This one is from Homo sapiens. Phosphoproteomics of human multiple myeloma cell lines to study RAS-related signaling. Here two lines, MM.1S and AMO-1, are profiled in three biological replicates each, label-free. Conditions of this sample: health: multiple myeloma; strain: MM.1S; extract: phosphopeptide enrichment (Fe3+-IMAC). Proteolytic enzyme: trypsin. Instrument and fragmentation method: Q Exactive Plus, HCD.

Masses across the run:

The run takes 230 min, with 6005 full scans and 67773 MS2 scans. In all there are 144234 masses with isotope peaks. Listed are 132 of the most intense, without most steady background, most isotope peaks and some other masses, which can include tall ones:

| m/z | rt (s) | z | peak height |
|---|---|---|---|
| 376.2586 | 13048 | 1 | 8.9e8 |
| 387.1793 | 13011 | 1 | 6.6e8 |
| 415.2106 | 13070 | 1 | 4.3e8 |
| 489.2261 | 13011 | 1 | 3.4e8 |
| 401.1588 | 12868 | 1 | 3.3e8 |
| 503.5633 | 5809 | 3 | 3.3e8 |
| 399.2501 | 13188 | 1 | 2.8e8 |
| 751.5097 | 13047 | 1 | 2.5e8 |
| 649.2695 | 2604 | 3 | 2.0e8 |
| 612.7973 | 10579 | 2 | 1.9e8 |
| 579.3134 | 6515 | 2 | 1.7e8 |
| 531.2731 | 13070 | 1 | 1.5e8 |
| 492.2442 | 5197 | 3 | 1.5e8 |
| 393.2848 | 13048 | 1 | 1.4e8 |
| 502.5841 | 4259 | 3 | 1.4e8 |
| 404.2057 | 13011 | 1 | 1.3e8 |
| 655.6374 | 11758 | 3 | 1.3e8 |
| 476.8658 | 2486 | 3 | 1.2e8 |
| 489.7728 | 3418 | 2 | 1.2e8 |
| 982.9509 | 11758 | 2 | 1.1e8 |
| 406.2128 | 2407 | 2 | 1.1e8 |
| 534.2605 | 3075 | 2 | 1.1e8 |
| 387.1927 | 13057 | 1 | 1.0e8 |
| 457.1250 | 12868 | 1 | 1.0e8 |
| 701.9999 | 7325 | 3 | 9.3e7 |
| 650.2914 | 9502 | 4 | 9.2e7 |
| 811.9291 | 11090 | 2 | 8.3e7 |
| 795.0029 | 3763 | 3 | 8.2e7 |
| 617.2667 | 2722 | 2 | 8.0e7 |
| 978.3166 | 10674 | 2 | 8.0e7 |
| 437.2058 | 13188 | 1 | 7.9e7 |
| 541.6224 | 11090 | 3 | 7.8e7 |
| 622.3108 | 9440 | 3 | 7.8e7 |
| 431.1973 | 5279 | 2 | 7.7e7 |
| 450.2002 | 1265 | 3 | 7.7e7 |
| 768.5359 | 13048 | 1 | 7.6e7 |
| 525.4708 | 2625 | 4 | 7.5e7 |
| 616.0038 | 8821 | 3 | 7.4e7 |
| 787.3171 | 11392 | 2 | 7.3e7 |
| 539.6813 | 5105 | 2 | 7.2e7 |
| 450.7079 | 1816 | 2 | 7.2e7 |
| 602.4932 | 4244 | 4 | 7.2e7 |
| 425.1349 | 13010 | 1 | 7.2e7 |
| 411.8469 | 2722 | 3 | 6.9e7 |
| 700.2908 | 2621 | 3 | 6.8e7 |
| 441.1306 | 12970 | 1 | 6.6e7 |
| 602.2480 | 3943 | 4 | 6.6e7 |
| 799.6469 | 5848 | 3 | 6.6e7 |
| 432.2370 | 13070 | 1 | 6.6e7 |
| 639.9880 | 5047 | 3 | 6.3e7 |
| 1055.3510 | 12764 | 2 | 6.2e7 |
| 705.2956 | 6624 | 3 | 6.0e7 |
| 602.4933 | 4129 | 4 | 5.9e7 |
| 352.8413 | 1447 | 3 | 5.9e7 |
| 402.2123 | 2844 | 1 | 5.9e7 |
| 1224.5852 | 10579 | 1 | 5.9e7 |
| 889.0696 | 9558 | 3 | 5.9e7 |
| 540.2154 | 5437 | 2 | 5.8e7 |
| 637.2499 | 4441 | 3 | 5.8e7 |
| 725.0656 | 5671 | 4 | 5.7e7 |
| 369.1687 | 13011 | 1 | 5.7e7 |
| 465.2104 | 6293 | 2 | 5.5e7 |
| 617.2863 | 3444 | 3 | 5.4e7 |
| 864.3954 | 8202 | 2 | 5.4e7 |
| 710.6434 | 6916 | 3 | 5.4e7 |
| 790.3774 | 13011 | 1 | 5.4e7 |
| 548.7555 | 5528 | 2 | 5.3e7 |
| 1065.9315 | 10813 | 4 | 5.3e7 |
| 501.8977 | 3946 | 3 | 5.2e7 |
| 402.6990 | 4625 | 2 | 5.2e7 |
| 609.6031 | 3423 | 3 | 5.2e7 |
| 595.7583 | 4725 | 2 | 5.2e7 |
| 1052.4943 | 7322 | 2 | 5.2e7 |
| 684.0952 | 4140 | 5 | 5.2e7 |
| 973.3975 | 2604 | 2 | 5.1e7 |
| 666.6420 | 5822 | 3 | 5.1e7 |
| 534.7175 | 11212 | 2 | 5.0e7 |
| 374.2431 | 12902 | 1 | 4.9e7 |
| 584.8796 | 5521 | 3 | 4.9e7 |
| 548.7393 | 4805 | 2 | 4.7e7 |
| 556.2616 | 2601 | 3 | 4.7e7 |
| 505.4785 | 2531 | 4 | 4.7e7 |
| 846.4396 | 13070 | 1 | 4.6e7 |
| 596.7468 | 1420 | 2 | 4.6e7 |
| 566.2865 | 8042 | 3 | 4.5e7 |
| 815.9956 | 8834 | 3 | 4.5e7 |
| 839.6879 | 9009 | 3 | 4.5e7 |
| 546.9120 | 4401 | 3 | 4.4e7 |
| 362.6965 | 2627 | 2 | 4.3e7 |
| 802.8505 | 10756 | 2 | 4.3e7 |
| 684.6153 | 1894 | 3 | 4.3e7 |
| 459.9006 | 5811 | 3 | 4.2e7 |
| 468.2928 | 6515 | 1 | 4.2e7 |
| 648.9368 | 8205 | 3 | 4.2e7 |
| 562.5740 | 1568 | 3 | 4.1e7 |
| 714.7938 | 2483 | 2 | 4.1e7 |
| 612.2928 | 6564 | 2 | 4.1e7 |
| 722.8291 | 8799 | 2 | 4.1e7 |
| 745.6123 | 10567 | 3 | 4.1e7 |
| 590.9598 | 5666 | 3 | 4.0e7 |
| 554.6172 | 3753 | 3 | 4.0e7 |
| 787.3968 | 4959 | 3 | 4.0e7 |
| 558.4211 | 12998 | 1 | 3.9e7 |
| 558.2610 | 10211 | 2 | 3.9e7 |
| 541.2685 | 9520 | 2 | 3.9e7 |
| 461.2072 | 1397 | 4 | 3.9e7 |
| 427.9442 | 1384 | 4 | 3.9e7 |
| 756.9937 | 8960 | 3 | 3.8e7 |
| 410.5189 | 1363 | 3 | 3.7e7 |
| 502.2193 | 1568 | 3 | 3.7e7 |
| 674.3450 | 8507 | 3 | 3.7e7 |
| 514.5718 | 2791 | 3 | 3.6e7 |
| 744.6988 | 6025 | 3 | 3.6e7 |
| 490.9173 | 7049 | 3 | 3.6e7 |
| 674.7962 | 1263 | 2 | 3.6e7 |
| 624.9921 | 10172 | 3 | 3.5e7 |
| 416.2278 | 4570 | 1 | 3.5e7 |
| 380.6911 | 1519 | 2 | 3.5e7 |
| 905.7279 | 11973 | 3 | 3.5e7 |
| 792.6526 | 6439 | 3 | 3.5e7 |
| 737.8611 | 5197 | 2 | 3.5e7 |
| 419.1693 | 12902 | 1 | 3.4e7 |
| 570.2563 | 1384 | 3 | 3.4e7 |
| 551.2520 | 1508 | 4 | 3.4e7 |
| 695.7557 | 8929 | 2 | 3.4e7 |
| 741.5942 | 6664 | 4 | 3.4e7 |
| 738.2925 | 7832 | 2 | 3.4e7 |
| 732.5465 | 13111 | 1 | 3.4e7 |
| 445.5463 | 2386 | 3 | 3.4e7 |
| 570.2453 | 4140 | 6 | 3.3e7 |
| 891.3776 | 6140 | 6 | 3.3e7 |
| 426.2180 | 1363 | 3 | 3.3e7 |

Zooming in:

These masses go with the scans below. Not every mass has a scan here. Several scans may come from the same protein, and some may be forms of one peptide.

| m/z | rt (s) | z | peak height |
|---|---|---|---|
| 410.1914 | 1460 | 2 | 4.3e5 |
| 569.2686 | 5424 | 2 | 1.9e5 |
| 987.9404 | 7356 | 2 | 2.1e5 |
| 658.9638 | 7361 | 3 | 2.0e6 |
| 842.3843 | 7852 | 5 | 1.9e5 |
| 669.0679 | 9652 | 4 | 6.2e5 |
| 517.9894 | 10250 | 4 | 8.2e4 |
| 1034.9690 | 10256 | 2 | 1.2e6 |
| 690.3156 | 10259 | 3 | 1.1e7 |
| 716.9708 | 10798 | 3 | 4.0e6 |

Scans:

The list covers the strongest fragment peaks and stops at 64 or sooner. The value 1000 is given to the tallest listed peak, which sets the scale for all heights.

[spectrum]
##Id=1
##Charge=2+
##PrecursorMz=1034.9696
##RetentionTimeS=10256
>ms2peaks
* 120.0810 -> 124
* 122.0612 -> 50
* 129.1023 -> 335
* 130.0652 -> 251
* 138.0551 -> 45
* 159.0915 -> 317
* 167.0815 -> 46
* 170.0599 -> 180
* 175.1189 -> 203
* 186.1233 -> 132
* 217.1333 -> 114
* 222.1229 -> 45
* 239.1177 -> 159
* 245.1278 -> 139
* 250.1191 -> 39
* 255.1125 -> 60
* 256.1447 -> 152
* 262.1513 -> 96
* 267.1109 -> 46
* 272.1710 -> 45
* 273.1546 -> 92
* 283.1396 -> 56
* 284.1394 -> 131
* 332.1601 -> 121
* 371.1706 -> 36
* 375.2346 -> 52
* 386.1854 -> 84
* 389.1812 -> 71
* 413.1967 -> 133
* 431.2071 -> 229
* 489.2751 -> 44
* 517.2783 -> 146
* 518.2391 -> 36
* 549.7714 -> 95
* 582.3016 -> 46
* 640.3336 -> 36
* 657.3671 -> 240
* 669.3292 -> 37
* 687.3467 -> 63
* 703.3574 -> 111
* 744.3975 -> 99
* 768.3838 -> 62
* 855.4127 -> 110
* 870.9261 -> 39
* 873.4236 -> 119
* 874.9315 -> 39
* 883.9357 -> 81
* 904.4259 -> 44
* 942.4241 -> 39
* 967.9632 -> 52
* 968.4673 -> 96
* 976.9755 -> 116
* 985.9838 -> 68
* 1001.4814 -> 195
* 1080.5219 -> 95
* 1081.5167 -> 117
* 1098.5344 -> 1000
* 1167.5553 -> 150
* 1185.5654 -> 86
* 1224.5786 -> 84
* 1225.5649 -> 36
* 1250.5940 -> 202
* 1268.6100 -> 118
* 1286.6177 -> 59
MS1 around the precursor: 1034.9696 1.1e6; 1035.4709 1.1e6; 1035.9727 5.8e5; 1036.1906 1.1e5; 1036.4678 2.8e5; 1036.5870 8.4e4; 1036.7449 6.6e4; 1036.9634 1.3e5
Call: WPFSGKTS(ph)PPC(cam)SPANLSR (very likely); or WPFSGKT(ph)SPPC(cam)SPANLSR (long shot)
The site of the modification is ambiguous.
Protein: Choline-phosphate cytidylyltransferase A (PCYT1A, P49585)
Ions assigned, taking the likeliest candidate:
175.1189,y1
262.1513,y2
375.2346,y3
489.2751,y4
657.3671,y6
744.3975,y7
904.4259,y8
1001.4814,y9
1098.5344,y10
549.7714,y10(2+)
284.1394,b2
431.2071,b3
518.2391,b4
703.3574,b6
1080.5219,y10-H2O
1081.5167,y10-NH3
1167.5553,y11-H3PO4
1268.6100,y12-H3PO4
413.1967,b3-H2O
873.4236,b8-H3PO4
855.4127,b16-H3PO4(2+)
256.1447,a2
985.9838,prec-H3PO4(2+)
186.1233,int. GK
217.1333,int. PF-CO
245.1278,int. PF
273.1546,int. SGK
283.1396,int. PAN
332.1601,int. PFS
389.1812,int. PFSG
517.2783,int. PFSGK
120.0810,imm F
159.0915,imm W

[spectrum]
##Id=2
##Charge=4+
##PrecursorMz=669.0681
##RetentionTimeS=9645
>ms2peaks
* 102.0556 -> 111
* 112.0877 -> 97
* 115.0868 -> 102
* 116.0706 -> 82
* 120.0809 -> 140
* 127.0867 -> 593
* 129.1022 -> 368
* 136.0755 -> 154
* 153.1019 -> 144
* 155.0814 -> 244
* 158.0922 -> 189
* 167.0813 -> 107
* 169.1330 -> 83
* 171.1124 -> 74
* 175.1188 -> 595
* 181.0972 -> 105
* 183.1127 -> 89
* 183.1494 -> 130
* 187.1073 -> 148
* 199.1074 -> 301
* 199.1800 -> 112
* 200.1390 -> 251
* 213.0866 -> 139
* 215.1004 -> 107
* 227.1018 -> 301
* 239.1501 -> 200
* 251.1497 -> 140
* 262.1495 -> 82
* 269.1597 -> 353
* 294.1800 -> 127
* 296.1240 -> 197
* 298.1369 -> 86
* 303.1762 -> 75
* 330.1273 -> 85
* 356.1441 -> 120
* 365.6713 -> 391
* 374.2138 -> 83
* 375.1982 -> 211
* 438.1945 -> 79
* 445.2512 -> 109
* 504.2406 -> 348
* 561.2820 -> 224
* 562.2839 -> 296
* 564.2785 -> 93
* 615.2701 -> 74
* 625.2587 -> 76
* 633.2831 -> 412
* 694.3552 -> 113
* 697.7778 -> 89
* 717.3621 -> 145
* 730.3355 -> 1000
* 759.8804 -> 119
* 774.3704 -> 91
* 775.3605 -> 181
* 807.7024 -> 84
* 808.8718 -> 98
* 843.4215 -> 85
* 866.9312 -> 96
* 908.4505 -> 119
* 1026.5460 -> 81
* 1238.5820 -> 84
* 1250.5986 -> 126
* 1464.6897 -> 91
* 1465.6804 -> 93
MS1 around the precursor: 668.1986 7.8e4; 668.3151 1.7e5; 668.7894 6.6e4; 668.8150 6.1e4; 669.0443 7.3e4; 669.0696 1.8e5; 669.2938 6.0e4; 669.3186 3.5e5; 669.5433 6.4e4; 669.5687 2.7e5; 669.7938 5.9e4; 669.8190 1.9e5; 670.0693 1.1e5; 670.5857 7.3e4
Call: KAS(ph)PEAASTPRDPIDVDLPEEAER (likely)
Protein: Protein PML (PML, P29590), if the peptide is right
Ions assigned:
175.1188,y1
375.1982,y3
504.2406,y4
633.2831,y5
730.3355,y6
365.6713,y6(2+)
843.4215,y7
200.1390,b2
808.8718,b15(2+)
158.0922,y1-NH3
615.2701,y5-H2O
183.1127,b2-NH3
269.1597,b3-H3PO4
759.8804,b15-H3PO4(2+)
866.9312,b17-H3PO4(2+)
298.1369,int. PEA
330.1273,int. DVD
356.1441,int. PEE
694.3552,int. PRDPID
102.0556,imm E
112.0877,imm R-NH3

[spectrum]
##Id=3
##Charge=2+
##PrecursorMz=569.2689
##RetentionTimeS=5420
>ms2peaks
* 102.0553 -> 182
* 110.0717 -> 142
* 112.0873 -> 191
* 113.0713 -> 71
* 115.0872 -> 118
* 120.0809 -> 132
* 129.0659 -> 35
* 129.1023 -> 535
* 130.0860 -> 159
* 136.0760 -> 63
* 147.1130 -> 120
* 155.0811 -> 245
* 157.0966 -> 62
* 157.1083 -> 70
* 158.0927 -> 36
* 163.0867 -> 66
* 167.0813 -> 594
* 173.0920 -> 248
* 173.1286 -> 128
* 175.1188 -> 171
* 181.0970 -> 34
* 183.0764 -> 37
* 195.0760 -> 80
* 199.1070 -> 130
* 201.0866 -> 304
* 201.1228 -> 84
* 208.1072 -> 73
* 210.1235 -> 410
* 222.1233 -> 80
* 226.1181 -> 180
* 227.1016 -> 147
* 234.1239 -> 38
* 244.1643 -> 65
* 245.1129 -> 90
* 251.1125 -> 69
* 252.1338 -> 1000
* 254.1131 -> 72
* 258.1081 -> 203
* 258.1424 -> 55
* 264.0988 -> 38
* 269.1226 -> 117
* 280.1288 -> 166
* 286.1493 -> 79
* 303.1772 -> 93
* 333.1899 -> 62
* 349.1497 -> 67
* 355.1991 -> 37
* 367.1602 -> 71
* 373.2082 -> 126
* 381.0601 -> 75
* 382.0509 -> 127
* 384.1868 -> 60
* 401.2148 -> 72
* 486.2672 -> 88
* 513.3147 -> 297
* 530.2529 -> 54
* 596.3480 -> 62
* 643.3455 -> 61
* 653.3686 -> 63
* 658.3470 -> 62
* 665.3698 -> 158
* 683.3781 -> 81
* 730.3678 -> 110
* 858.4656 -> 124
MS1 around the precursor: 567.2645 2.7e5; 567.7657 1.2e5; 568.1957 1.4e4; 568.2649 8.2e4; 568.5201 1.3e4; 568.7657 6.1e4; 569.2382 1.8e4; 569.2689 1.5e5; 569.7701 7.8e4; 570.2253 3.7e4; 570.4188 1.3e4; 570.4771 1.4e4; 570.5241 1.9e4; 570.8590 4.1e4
Call: AEGVST(ph)PLAGR (likely); or AEGVS(ph)TPLAGR (long shot)
The site of the modification is ambiguous.
Protein: Protein PML (PML, P29590)
Ions assigned, taking the likeliest candidate:
175.1188,y1
303.1772,y3
513.3147,y5
201.0866,b2
258.1081,b3
157.1083,y1-H2O
158.0927,y1-NH3
286.1493,y3-NH3
596.3480,y6-H3PO4
683.3781,y7-H3PO4
183.0764,b2-H2O
173.0920,a2
102.0553,imm E
112.0873,imm R-NH3

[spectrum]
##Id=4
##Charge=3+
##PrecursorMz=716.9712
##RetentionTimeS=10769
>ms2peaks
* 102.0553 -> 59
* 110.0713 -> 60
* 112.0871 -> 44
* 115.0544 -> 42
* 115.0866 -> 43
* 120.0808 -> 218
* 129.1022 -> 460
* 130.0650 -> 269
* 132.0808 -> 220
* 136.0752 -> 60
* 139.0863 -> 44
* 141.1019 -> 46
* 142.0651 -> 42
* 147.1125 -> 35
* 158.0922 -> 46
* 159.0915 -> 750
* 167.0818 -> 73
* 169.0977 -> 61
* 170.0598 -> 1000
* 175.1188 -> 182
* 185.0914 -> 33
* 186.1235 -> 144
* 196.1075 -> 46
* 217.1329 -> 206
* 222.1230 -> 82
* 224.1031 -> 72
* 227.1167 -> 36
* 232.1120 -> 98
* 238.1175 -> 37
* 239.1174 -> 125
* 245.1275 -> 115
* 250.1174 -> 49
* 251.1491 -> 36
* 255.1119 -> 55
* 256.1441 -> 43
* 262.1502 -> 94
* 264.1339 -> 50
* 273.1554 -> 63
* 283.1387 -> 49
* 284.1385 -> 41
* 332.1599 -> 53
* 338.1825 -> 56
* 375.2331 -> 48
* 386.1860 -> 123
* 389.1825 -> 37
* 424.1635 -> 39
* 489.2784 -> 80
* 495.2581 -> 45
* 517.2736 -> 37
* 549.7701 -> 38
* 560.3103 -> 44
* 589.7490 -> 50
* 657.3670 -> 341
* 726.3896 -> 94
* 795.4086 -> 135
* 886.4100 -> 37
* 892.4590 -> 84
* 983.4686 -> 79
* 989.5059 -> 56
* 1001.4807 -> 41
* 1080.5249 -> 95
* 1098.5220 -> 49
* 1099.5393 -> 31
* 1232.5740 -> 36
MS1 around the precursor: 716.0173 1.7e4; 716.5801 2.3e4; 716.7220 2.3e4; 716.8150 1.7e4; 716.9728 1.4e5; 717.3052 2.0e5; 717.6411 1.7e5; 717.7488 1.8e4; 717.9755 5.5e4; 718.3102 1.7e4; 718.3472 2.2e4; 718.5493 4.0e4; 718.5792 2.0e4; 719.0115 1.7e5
Compared with scan 1, the neutral mass is about 79.97 Da heavier. Recurring here: that scan's b2, y1, y2, y3, y4 and y6. Shifted by that mass, divided by the ion's charge: scan 1's y10(2+) to 589.7490.
Call: WPFSGKTS(ph)PPC(cam)S(ph)PANLSR (toss-up); or WPFS(ph)GKTS(ph)PPC(cam)SPANLSR (long shot); or WPFS(ph)GKTSPPC(cam)S(ph)PANLSR (long shot); or WPFSGKT(ph)SPPC(cam)S(ph)PANLSR (long shot)
The site of the modification is ambiguous.
Protein: Choline-phosphate cytidylyltransferase A (PCYT1A, P49585)
Ions assigned, taking the likeliest candidate:
175.1188,y1
262.1502,y2
375.2331,y3
489.2784,y4
560.3103,y5
657.3670,y6
589.7490,y10(2+)
284.1385,b2
158.0922,y1-NH3
245.1275,y2-NH3
726.3896,y7-H3PO4
886.4100,y8-H3PO4
983.4686,y9-H3PO4
1080.5249,y10-H3PO4
256.1441,a2
273.1554,int. SGK
283.1387,int. PAN
332.1599,int. PFS
389.1825,int. PFSG
517.2736,int. PFSGK
112.0871,imm R-NH3
120.0808,imm F
159.0915,imm W

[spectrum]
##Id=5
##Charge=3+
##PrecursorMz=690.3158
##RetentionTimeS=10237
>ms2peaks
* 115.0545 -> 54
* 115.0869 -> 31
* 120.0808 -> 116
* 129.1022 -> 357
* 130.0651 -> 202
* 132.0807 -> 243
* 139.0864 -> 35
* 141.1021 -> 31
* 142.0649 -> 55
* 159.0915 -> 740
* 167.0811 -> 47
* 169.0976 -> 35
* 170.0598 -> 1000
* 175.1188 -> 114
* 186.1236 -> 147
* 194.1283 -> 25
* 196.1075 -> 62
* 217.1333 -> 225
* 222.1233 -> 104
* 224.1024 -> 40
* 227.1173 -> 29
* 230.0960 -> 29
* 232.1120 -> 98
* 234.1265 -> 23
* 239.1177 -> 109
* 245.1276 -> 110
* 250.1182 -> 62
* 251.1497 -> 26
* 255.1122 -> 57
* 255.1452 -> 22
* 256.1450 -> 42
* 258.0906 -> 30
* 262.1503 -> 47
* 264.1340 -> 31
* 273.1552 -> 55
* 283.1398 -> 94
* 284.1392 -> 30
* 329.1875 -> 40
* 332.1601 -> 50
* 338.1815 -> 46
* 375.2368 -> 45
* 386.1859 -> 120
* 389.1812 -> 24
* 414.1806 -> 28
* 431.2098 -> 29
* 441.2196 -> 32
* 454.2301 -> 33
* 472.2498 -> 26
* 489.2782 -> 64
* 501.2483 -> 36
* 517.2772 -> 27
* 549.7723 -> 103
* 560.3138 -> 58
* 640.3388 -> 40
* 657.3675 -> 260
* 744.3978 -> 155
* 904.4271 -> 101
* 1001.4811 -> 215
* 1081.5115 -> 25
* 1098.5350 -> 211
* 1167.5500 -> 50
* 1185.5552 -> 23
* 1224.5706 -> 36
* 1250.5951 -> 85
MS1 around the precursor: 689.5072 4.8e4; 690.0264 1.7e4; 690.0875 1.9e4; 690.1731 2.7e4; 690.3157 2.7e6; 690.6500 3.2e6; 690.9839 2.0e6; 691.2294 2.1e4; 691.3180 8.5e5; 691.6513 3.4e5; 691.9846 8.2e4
Same neutral mass as scan 1, at another charge and at about the same time. Recurring here: scan 1's y3, y4, y6, y7, y8, y9, y10 and y10(2+).
Call: WPFSGKTS(ph)PPC(cam)SPANLSR (very likely); or WPFS(ph)GKTSPPC(cam)SPANLSR (long shot); or WPFSGKT(ph)SPPC(cam)SPANLSR (long shot)
The site of the modification is ambiguous.
Protein: Choline-phosphate cytidylyltransferase A (PCYT1A, P49585)
Ions assigned, taking the likeliest candidate:
175.1188,y1
262.1503,y2
375.2368,y3
489.2782,y4
560.3138,y5
657.3675,y6
329.1875,y6(2+)
744.3978,y7
904.4271,y8
1001.4811,y9
501.2483,y9(2+)
1098.5350,y10
549.7723,y10(2+)
284.1392,b2
431.2098,b3
245.1276,y2-NH3
472.2498,y4-NH3
640.3388,y6-NH3
1081.5115,y10-NH3
1167.5500,y11-H3PO4
256.1450,a2
141.1021,int. PA-CO
169.0976,int. PA
186.1236,int. GK
230.0960,int. PC(cam)-CO
255.1452,int. SGK-H2O
258.0906,int. PC(cam)
273.1552,int. SGK
283.1398,int. PAN
332.1601,int. PFS
389.1812,int. PFSG
517.2772,int. PFSGK
120.0808,imm F
159.0915,imm W

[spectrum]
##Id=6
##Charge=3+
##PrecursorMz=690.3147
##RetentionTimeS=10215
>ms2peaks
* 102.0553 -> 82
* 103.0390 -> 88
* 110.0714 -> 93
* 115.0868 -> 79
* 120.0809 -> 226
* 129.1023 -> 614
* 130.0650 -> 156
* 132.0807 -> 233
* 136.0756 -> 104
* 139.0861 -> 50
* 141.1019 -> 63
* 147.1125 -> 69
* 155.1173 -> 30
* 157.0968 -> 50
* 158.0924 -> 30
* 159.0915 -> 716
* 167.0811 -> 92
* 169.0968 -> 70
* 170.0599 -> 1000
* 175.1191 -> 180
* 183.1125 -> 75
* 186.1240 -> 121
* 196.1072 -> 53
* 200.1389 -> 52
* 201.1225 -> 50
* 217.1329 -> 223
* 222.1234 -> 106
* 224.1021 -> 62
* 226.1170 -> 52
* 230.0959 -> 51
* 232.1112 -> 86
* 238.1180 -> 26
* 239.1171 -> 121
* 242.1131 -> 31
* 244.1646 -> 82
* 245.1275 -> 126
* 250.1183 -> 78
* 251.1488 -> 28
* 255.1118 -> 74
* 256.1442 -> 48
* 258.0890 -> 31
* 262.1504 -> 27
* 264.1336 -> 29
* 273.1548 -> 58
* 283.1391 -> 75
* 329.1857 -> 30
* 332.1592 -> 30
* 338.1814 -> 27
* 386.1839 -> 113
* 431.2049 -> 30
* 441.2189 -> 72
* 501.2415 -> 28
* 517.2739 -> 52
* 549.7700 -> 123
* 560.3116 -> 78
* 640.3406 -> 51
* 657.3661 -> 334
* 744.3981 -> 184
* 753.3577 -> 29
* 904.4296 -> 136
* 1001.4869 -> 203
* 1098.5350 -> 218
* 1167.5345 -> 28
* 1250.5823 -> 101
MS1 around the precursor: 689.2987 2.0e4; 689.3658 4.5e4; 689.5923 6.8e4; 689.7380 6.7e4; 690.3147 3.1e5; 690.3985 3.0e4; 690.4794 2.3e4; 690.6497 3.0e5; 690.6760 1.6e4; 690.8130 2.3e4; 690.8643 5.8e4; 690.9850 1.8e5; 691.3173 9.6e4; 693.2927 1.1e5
Same neutral mass as scan 1, in a different charge state. The peaks in common include that scan's y1, y2, y6, y7, y8, y9, y10 and y10(2+).
Call: WPFSGKTS(ph)PPC(cam)SPANLSR (likely); or WPFS(ph)GKTSPPC(cam)SPANLSR (long shot); or WPFSGKT(ph)SPPC(cam)SPANLSR (long shot)
The site of the modification is ambiguous.
Protein: Choline-phosphate cytidylyltransferase A (PCYT1A, P49585)
Ions assigned, taking the likeliest candidate:
175.1191,y1
262.1504,y2
560.3116,y5
657.3661,y6
329.1857,y6(2+)
744.3981,y7
904.4296,y8
1001.4869,y9
501.2415,y9(2+)
1098.5350,y10
549.7700,y10(2+)
431.2049,b3
158.0924,y1-NH3
245.1275,y2-NH3
640.3406,y6-NH3
256.1442,a2
273.1548,int. SGK
283.1391,int. PAN
332.1592,int. PFS
517.2739,int. PFSGK
120.0809,imm F
159.0915,imm W

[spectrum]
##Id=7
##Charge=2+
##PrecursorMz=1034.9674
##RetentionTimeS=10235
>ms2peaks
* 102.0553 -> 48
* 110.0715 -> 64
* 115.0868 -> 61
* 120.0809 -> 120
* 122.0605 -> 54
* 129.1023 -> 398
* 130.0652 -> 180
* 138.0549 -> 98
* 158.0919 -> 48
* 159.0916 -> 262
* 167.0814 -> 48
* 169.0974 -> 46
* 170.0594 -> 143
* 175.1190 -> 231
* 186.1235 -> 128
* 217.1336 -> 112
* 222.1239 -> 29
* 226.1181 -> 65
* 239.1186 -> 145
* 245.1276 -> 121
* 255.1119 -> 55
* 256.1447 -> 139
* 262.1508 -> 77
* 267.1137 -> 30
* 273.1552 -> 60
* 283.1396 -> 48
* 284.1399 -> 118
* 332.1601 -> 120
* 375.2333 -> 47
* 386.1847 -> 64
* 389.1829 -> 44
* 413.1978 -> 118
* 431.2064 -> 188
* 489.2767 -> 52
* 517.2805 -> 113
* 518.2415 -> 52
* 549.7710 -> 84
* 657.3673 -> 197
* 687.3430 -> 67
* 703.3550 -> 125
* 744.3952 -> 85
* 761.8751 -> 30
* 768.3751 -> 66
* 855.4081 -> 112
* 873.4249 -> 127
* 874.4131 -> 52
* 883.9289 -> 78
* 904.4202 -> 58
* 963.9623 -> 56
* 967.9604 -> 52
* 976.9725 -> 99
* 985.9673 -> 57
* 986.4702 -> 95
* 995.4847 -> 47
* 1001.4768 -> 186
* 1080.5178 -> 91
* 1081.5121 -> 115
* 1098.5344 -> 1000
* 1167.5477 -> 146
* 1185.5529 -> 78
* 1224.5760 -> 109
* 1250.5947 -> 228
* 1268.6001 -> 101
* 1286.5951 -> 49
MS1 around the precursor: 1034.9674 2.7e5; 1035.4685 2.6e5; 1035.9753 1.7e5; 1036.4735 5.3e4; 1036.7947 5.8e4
The same precursor as scan 1 and at about the same time. Recurring here: scan 1's y3, y4, y6, y7, y8, y9, y10 and y10(2+).
Call: WPFSGKTS(ph)PPC(cam)SPANLSR (very likely)
Protein: Choline-phosphate cytidylyltransferase A (PCYT1A, P49585)
Ions assigned:
175.1190,y1
262.1508,y2
375.2333,y3
489.2767,y4
657.3673,y6
744.3952,y7
904.4202,y8
1001.4768,y9
1098.5344,y10
549.7710,y10(2+)
284.1399,b2
431.2064,b3
518.2415,b4
703.3550,b6
158.0919,y1-NH3
245.1276,y2-NH3
1080.5178,y10-H2O
1081.5121,y10-NH3
1167.5477,y11-H3PO4
1268.6001,y12-H3PO4
413.1978,b3-H2O
873.4249,b8-H3PO4
855.4081,b16-H3PO4(2+)
256.1447,a2
169.0974,int. PA
186.1235,int. GK
273.1552,int. SGK
283.1396,int. PAN
332.1601,int. PFS
389.1829,int. PFSG
120.0809,imm F
159.0916,imm W

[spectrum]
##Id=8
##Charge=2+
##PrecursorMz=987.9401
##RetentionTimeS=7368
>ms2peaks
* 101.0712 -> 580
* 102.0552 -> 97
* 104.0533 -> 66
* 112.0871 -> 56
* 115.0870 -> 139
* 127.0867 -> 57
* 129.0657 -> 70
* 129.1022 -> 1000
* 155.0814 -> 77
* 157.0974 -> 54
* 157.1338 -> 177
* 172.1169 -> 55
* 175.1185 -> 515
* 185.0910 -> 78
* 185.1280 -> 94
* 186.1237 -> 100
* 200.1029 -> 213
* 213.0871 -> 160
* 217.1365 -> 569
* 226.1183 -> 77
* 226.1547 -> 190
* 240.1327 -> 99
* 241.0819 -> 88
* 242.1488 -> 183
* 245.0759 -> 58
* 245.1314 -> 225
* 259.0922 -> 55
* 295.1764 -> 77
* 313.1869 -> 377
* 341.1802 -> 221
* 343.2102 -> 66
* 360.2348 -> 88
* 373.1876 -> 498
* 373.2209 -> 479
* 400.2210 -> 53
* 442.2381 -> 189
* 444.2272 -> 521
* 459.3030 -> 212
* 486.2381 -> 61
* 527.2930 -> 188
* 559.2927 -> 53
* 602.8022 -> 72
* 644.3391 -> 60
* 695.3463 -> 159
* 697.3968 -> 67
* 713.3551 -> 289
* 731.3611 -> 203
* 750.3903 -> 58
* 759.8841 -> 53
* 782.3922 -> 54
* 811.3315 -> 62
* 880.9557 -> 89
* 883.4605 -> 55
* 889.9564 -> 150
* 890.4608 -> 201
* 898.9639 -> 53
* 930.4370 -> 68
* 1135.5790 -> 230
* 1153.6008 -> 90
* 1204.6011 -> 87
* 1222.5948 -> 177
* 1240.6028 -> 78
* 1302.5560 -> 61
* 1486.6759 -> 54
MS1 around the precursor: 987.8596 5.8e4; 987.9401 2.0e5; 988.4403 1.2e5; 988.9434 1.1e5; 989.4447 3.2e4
Call: MLQAISPKQS(ph)PSSS(ph)PTR (likely); or MLQAIS(ph)PKQSPSSS(ph)PTR (long shot)
The site of the modification is ambiguous.
Protein: Choline-phosphate cytidylyltransferase A (PCYT1A, P49585)
Ions assigned, taking the likeliest candidate:
175.1185,y1
373.2209,y3
811.3315,y7
245.1314,b2
373.1876,b3
444.2272,b4
644.3391,b6
442.2381,y4-H3PO4
713.3551,y7-H3PO4
217.1365,a2
313.1869,int. LQA
400.2210,int. QAIS
101.0712,imm Q
104.0533,imm M
112.0871,imm R-NH3

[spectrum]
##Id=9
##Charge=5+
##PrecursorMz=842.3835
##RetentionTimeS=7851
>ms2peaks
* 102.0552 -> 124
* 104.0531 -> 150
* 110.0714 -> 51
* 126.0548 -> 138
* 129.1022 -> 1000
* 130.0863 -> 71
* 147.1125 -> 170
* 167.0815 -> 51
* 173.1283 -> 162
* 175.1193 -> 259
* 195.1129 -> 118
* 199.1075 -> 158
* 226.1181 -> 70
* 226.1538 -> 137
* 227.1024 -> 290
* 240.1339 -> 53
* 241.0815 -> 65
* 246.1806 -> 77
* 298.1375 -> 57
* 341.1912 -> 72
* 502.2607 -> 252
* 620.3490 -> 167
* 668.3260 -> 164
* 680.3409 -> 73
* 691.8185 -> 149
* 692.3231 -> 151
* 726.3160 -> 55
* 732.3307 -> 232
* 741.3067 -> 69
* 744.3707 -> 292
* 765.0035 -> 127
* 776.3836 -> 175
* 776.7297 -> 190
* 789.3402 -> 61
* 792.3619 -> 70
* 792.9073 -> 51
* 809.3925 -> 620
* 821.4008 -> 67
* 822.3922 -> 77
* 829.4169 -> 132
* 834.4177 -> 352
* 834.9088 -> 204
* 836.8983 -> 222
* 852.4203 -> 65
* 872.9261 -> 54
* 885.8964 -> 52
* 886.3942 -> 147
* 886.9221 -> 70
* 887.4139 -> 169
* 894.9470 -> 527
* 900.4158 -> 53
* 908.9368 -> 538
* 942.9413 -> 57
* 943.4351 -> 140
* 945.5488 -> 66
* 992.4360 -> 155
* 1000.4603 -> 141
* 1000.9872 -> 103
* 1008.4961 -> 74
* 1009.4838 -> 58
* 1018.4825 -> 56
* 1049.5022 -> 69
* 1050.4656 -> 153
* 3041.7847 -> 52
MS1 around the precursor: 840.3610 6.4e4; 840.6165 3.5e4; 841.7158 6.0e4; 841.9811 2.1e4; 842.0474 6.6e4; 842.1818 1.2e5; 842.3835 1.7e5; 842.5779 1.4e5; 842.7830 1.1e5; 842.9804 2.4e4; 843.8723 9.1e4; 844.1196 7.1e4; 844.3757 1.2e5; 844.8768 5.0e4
Call: SPRPQQDPARPQEPTMPPPETPSEGRQPS(ph)PSPS(ph)PTER at M+2 (likely); or SPRPQQDPARPQEPTMPPPETPS(ph)EGRQPSPSPS(ph)PTER at M+2 (long shot); or SPRPQQDPARPQEPTMPPPETPSEGRQPS(ph)PS(ph)PSPTER at M+2 (long shot)
The site of the modification is ambiguous.
Protein: Protein PML (PML, P29590), if the peptide is right
Ions assigned, taking the likeliest candidate:
175.1193,y1
502.2607,y4
765.0035,y20(3+)
341.1912,b3
809.3925,b7
744.3707,b13(2+)
792.9073,b14(2+)
908.9368,b16(2+)
668.3260,y6-H3PO4
852.4203,y8-H3PO4
741.3067,y12-NH3(2+)
885.8964,y16-H3PO4(2+)
167.0815,b2-H2O
792.3619,b7-NH3
834.4177,b15-H2O(2+)
834.9088,b15-NH3(2+)
900.4158,b16-NH3(2+)
822.3922,prec-H3PO4(5+)
102.0552,imm E
104.0531,imm M
886.3942,y16-H3PO4(2+) isotope

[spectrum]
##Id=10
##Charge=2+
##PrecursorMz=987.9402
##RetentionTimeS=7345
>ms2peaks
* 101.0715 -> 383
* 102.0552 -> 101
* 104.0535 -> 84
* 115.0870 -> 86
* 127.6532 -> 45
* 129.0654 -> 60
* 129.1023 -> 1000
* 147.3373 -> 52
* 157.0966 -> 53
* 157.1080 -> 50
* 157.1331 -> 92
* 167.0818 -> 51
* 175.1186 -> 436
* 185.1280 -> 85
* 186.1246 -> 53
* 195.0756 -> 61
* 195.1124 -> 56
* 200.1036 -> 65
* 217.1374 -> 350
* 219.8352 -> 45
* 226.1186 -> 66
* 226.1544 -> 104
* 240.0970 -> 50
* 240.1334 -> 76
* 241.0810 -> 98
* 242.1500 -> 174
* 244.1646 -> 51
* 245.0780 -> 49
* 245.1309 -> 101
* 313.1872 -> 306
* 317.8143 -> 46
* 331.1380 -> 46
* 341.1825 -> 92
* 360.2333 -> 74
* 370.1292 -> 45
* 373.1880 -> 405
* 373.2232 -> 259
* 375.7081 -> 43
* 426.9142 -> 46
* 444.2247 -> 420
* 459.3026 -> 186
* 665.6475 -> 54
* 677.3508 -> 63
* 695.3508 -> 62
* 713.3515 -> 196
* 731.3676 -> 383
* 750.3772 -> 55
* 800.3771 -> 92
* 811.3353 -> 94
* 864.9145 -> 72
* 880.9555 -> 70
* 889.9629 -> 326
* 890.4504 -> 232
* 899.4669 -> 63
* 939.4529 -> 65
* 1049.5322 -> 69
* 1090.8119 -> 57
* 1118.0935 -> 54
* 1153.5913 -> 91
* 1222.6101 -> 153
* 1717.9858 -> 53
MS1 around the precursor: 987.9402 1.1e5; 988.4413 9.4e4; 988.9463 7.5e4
Call: MLQAIS(ph)PKQS(ph)PSSSPTR (very likely)
Protein: Choline-phosphate cytidylyltransferase A (PCYT1A, P49585)
Ions assigned:
175.1186,y1
373.2232,y3
731.3676,y7
245.1309,b2
373.1880,b3
444.2247,b4
157.1080,y1-H2O
713.3515,y7-H2O
800.3771,y8-H3PO4
1153.5913,y11-H3PO4
217.1374,a2
313.1872,int. LQA
101.0715,imm Q
104.0535,imm M

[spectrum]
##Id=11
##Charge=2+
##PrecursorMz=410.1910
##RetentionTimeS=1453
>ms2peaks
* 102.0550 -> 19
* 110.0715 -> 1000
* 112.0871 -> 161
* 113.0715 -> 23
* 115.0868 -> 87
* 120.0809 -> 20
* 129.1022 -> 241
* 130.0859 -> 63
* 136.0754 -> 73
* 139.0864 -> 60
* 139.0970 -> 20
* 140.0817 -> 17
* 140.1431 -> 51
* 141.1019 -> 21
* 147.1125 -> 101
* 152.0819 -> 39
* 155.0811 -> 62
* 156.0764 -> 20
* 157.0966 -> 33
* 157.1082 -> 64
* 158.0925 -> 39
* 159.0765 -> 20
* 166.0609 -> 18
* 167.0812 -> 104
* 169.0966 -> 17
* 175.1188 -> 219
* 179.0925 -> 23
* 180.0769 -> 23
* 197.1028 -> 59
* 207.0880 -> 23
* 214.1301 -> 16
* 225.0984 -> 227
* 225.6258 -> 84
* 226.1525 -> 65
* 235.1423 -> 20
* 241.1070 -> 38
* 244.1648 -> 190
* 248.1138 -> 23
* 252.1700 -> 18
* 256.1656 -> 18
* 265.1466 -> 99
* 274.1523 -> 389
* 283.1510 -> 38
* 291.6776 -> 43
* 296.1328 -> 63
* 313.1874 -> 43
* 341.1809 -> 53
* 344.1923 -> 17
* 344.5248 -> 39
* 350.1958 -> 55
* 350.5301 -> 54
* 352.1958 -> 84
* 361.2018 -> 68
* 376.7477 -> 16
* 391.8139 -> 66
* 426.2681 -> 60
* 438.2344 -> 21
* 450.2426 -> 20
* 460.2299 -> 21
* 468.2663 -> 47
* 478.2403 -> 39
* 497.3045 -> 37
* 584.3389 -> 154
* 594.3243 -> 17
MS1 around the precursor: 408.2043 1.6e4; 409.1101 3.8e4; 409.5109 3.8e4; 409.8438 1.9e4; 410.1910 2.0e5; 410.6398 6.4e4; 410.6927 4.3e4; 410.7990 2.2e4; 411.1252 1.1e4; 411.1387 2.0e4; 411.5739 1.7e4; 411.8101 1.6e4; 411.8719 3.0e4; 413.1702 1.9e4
Call: HSAIS(ph)PK (near certain)
Protein: Zinc finger CCCH domain-containing protein 8 (ZC3H8, Q8N5P1)
Ions assigned:
147.1125,y1
244.1648,y2
225.0984,b2
296.1328,b3
129.1022,y1-H2O
130.0859,y1-NH3
313.1874,y3-H3PO4
426.2681,y4-H3PO4
497.3045,y5-H3PO4
584.3389,y6-H3PO4
207.0880,b2-H2O
478.2403,b5-H3PO4
197.1028,a2
361.2018,prec-H3PO4(2+)
159.0765,int. SA
110.0715,imm H

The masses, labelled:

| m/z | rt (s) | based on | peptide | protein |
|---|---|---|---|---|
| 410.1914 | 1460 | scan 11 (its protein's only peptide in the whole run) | HSAIS(ph)PK | ZC3H8 (rests on one peptide) |
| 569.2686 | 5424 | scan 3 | AEGVST(ph)PLAGR (site uncertain) | PML |
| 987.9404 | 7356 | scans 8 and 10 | MLQAIS(ph)PKQS(ph)PSSSPTR | PCYT1A |
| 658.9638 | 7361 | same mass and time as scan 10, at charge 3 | MLQAIS(ph)PKQS(ph)PSSSPTR | PCYT1A |
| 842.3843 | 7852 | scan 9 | SPRPQQDPARPQEPTMPPPETPSEGRQPS(ph)PSPS(ph)PTER at M+2 (uncertain) | PML, if the peptide is right |
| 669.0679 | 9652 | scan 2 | KAS(ph)PEAASTPRDPIDVDLPEEAER (uncertain) | PML, if the peptide is right |
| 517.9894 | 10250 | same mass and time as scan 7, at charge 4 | WPFSGKTS(ph)PPC(cam)SPANLSR | PCYT1A |
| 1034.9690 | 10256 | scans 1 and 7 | WPFSGKTS(ph)PPC(cam)SPANLSR | PCYT1A |
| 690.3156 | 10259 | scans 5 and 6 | WPFSGKTS(ph)PPC(cam)SPANLSR (site uncertain) | PCYT1A |
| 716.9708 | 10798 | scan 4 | WPFSGKTS(ph)PPC(cam)S(ph)PANLSR (site uncertain) | PCYT1A |

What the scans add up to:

- Scans 1, 4, 5, 6, 7, 8 and 10: 2 peptides of Choline-phosphate cytidylyltransferase A (PCYT1A, P49585). These scans cover residues 310-326 and 336-353 of its 367 residues.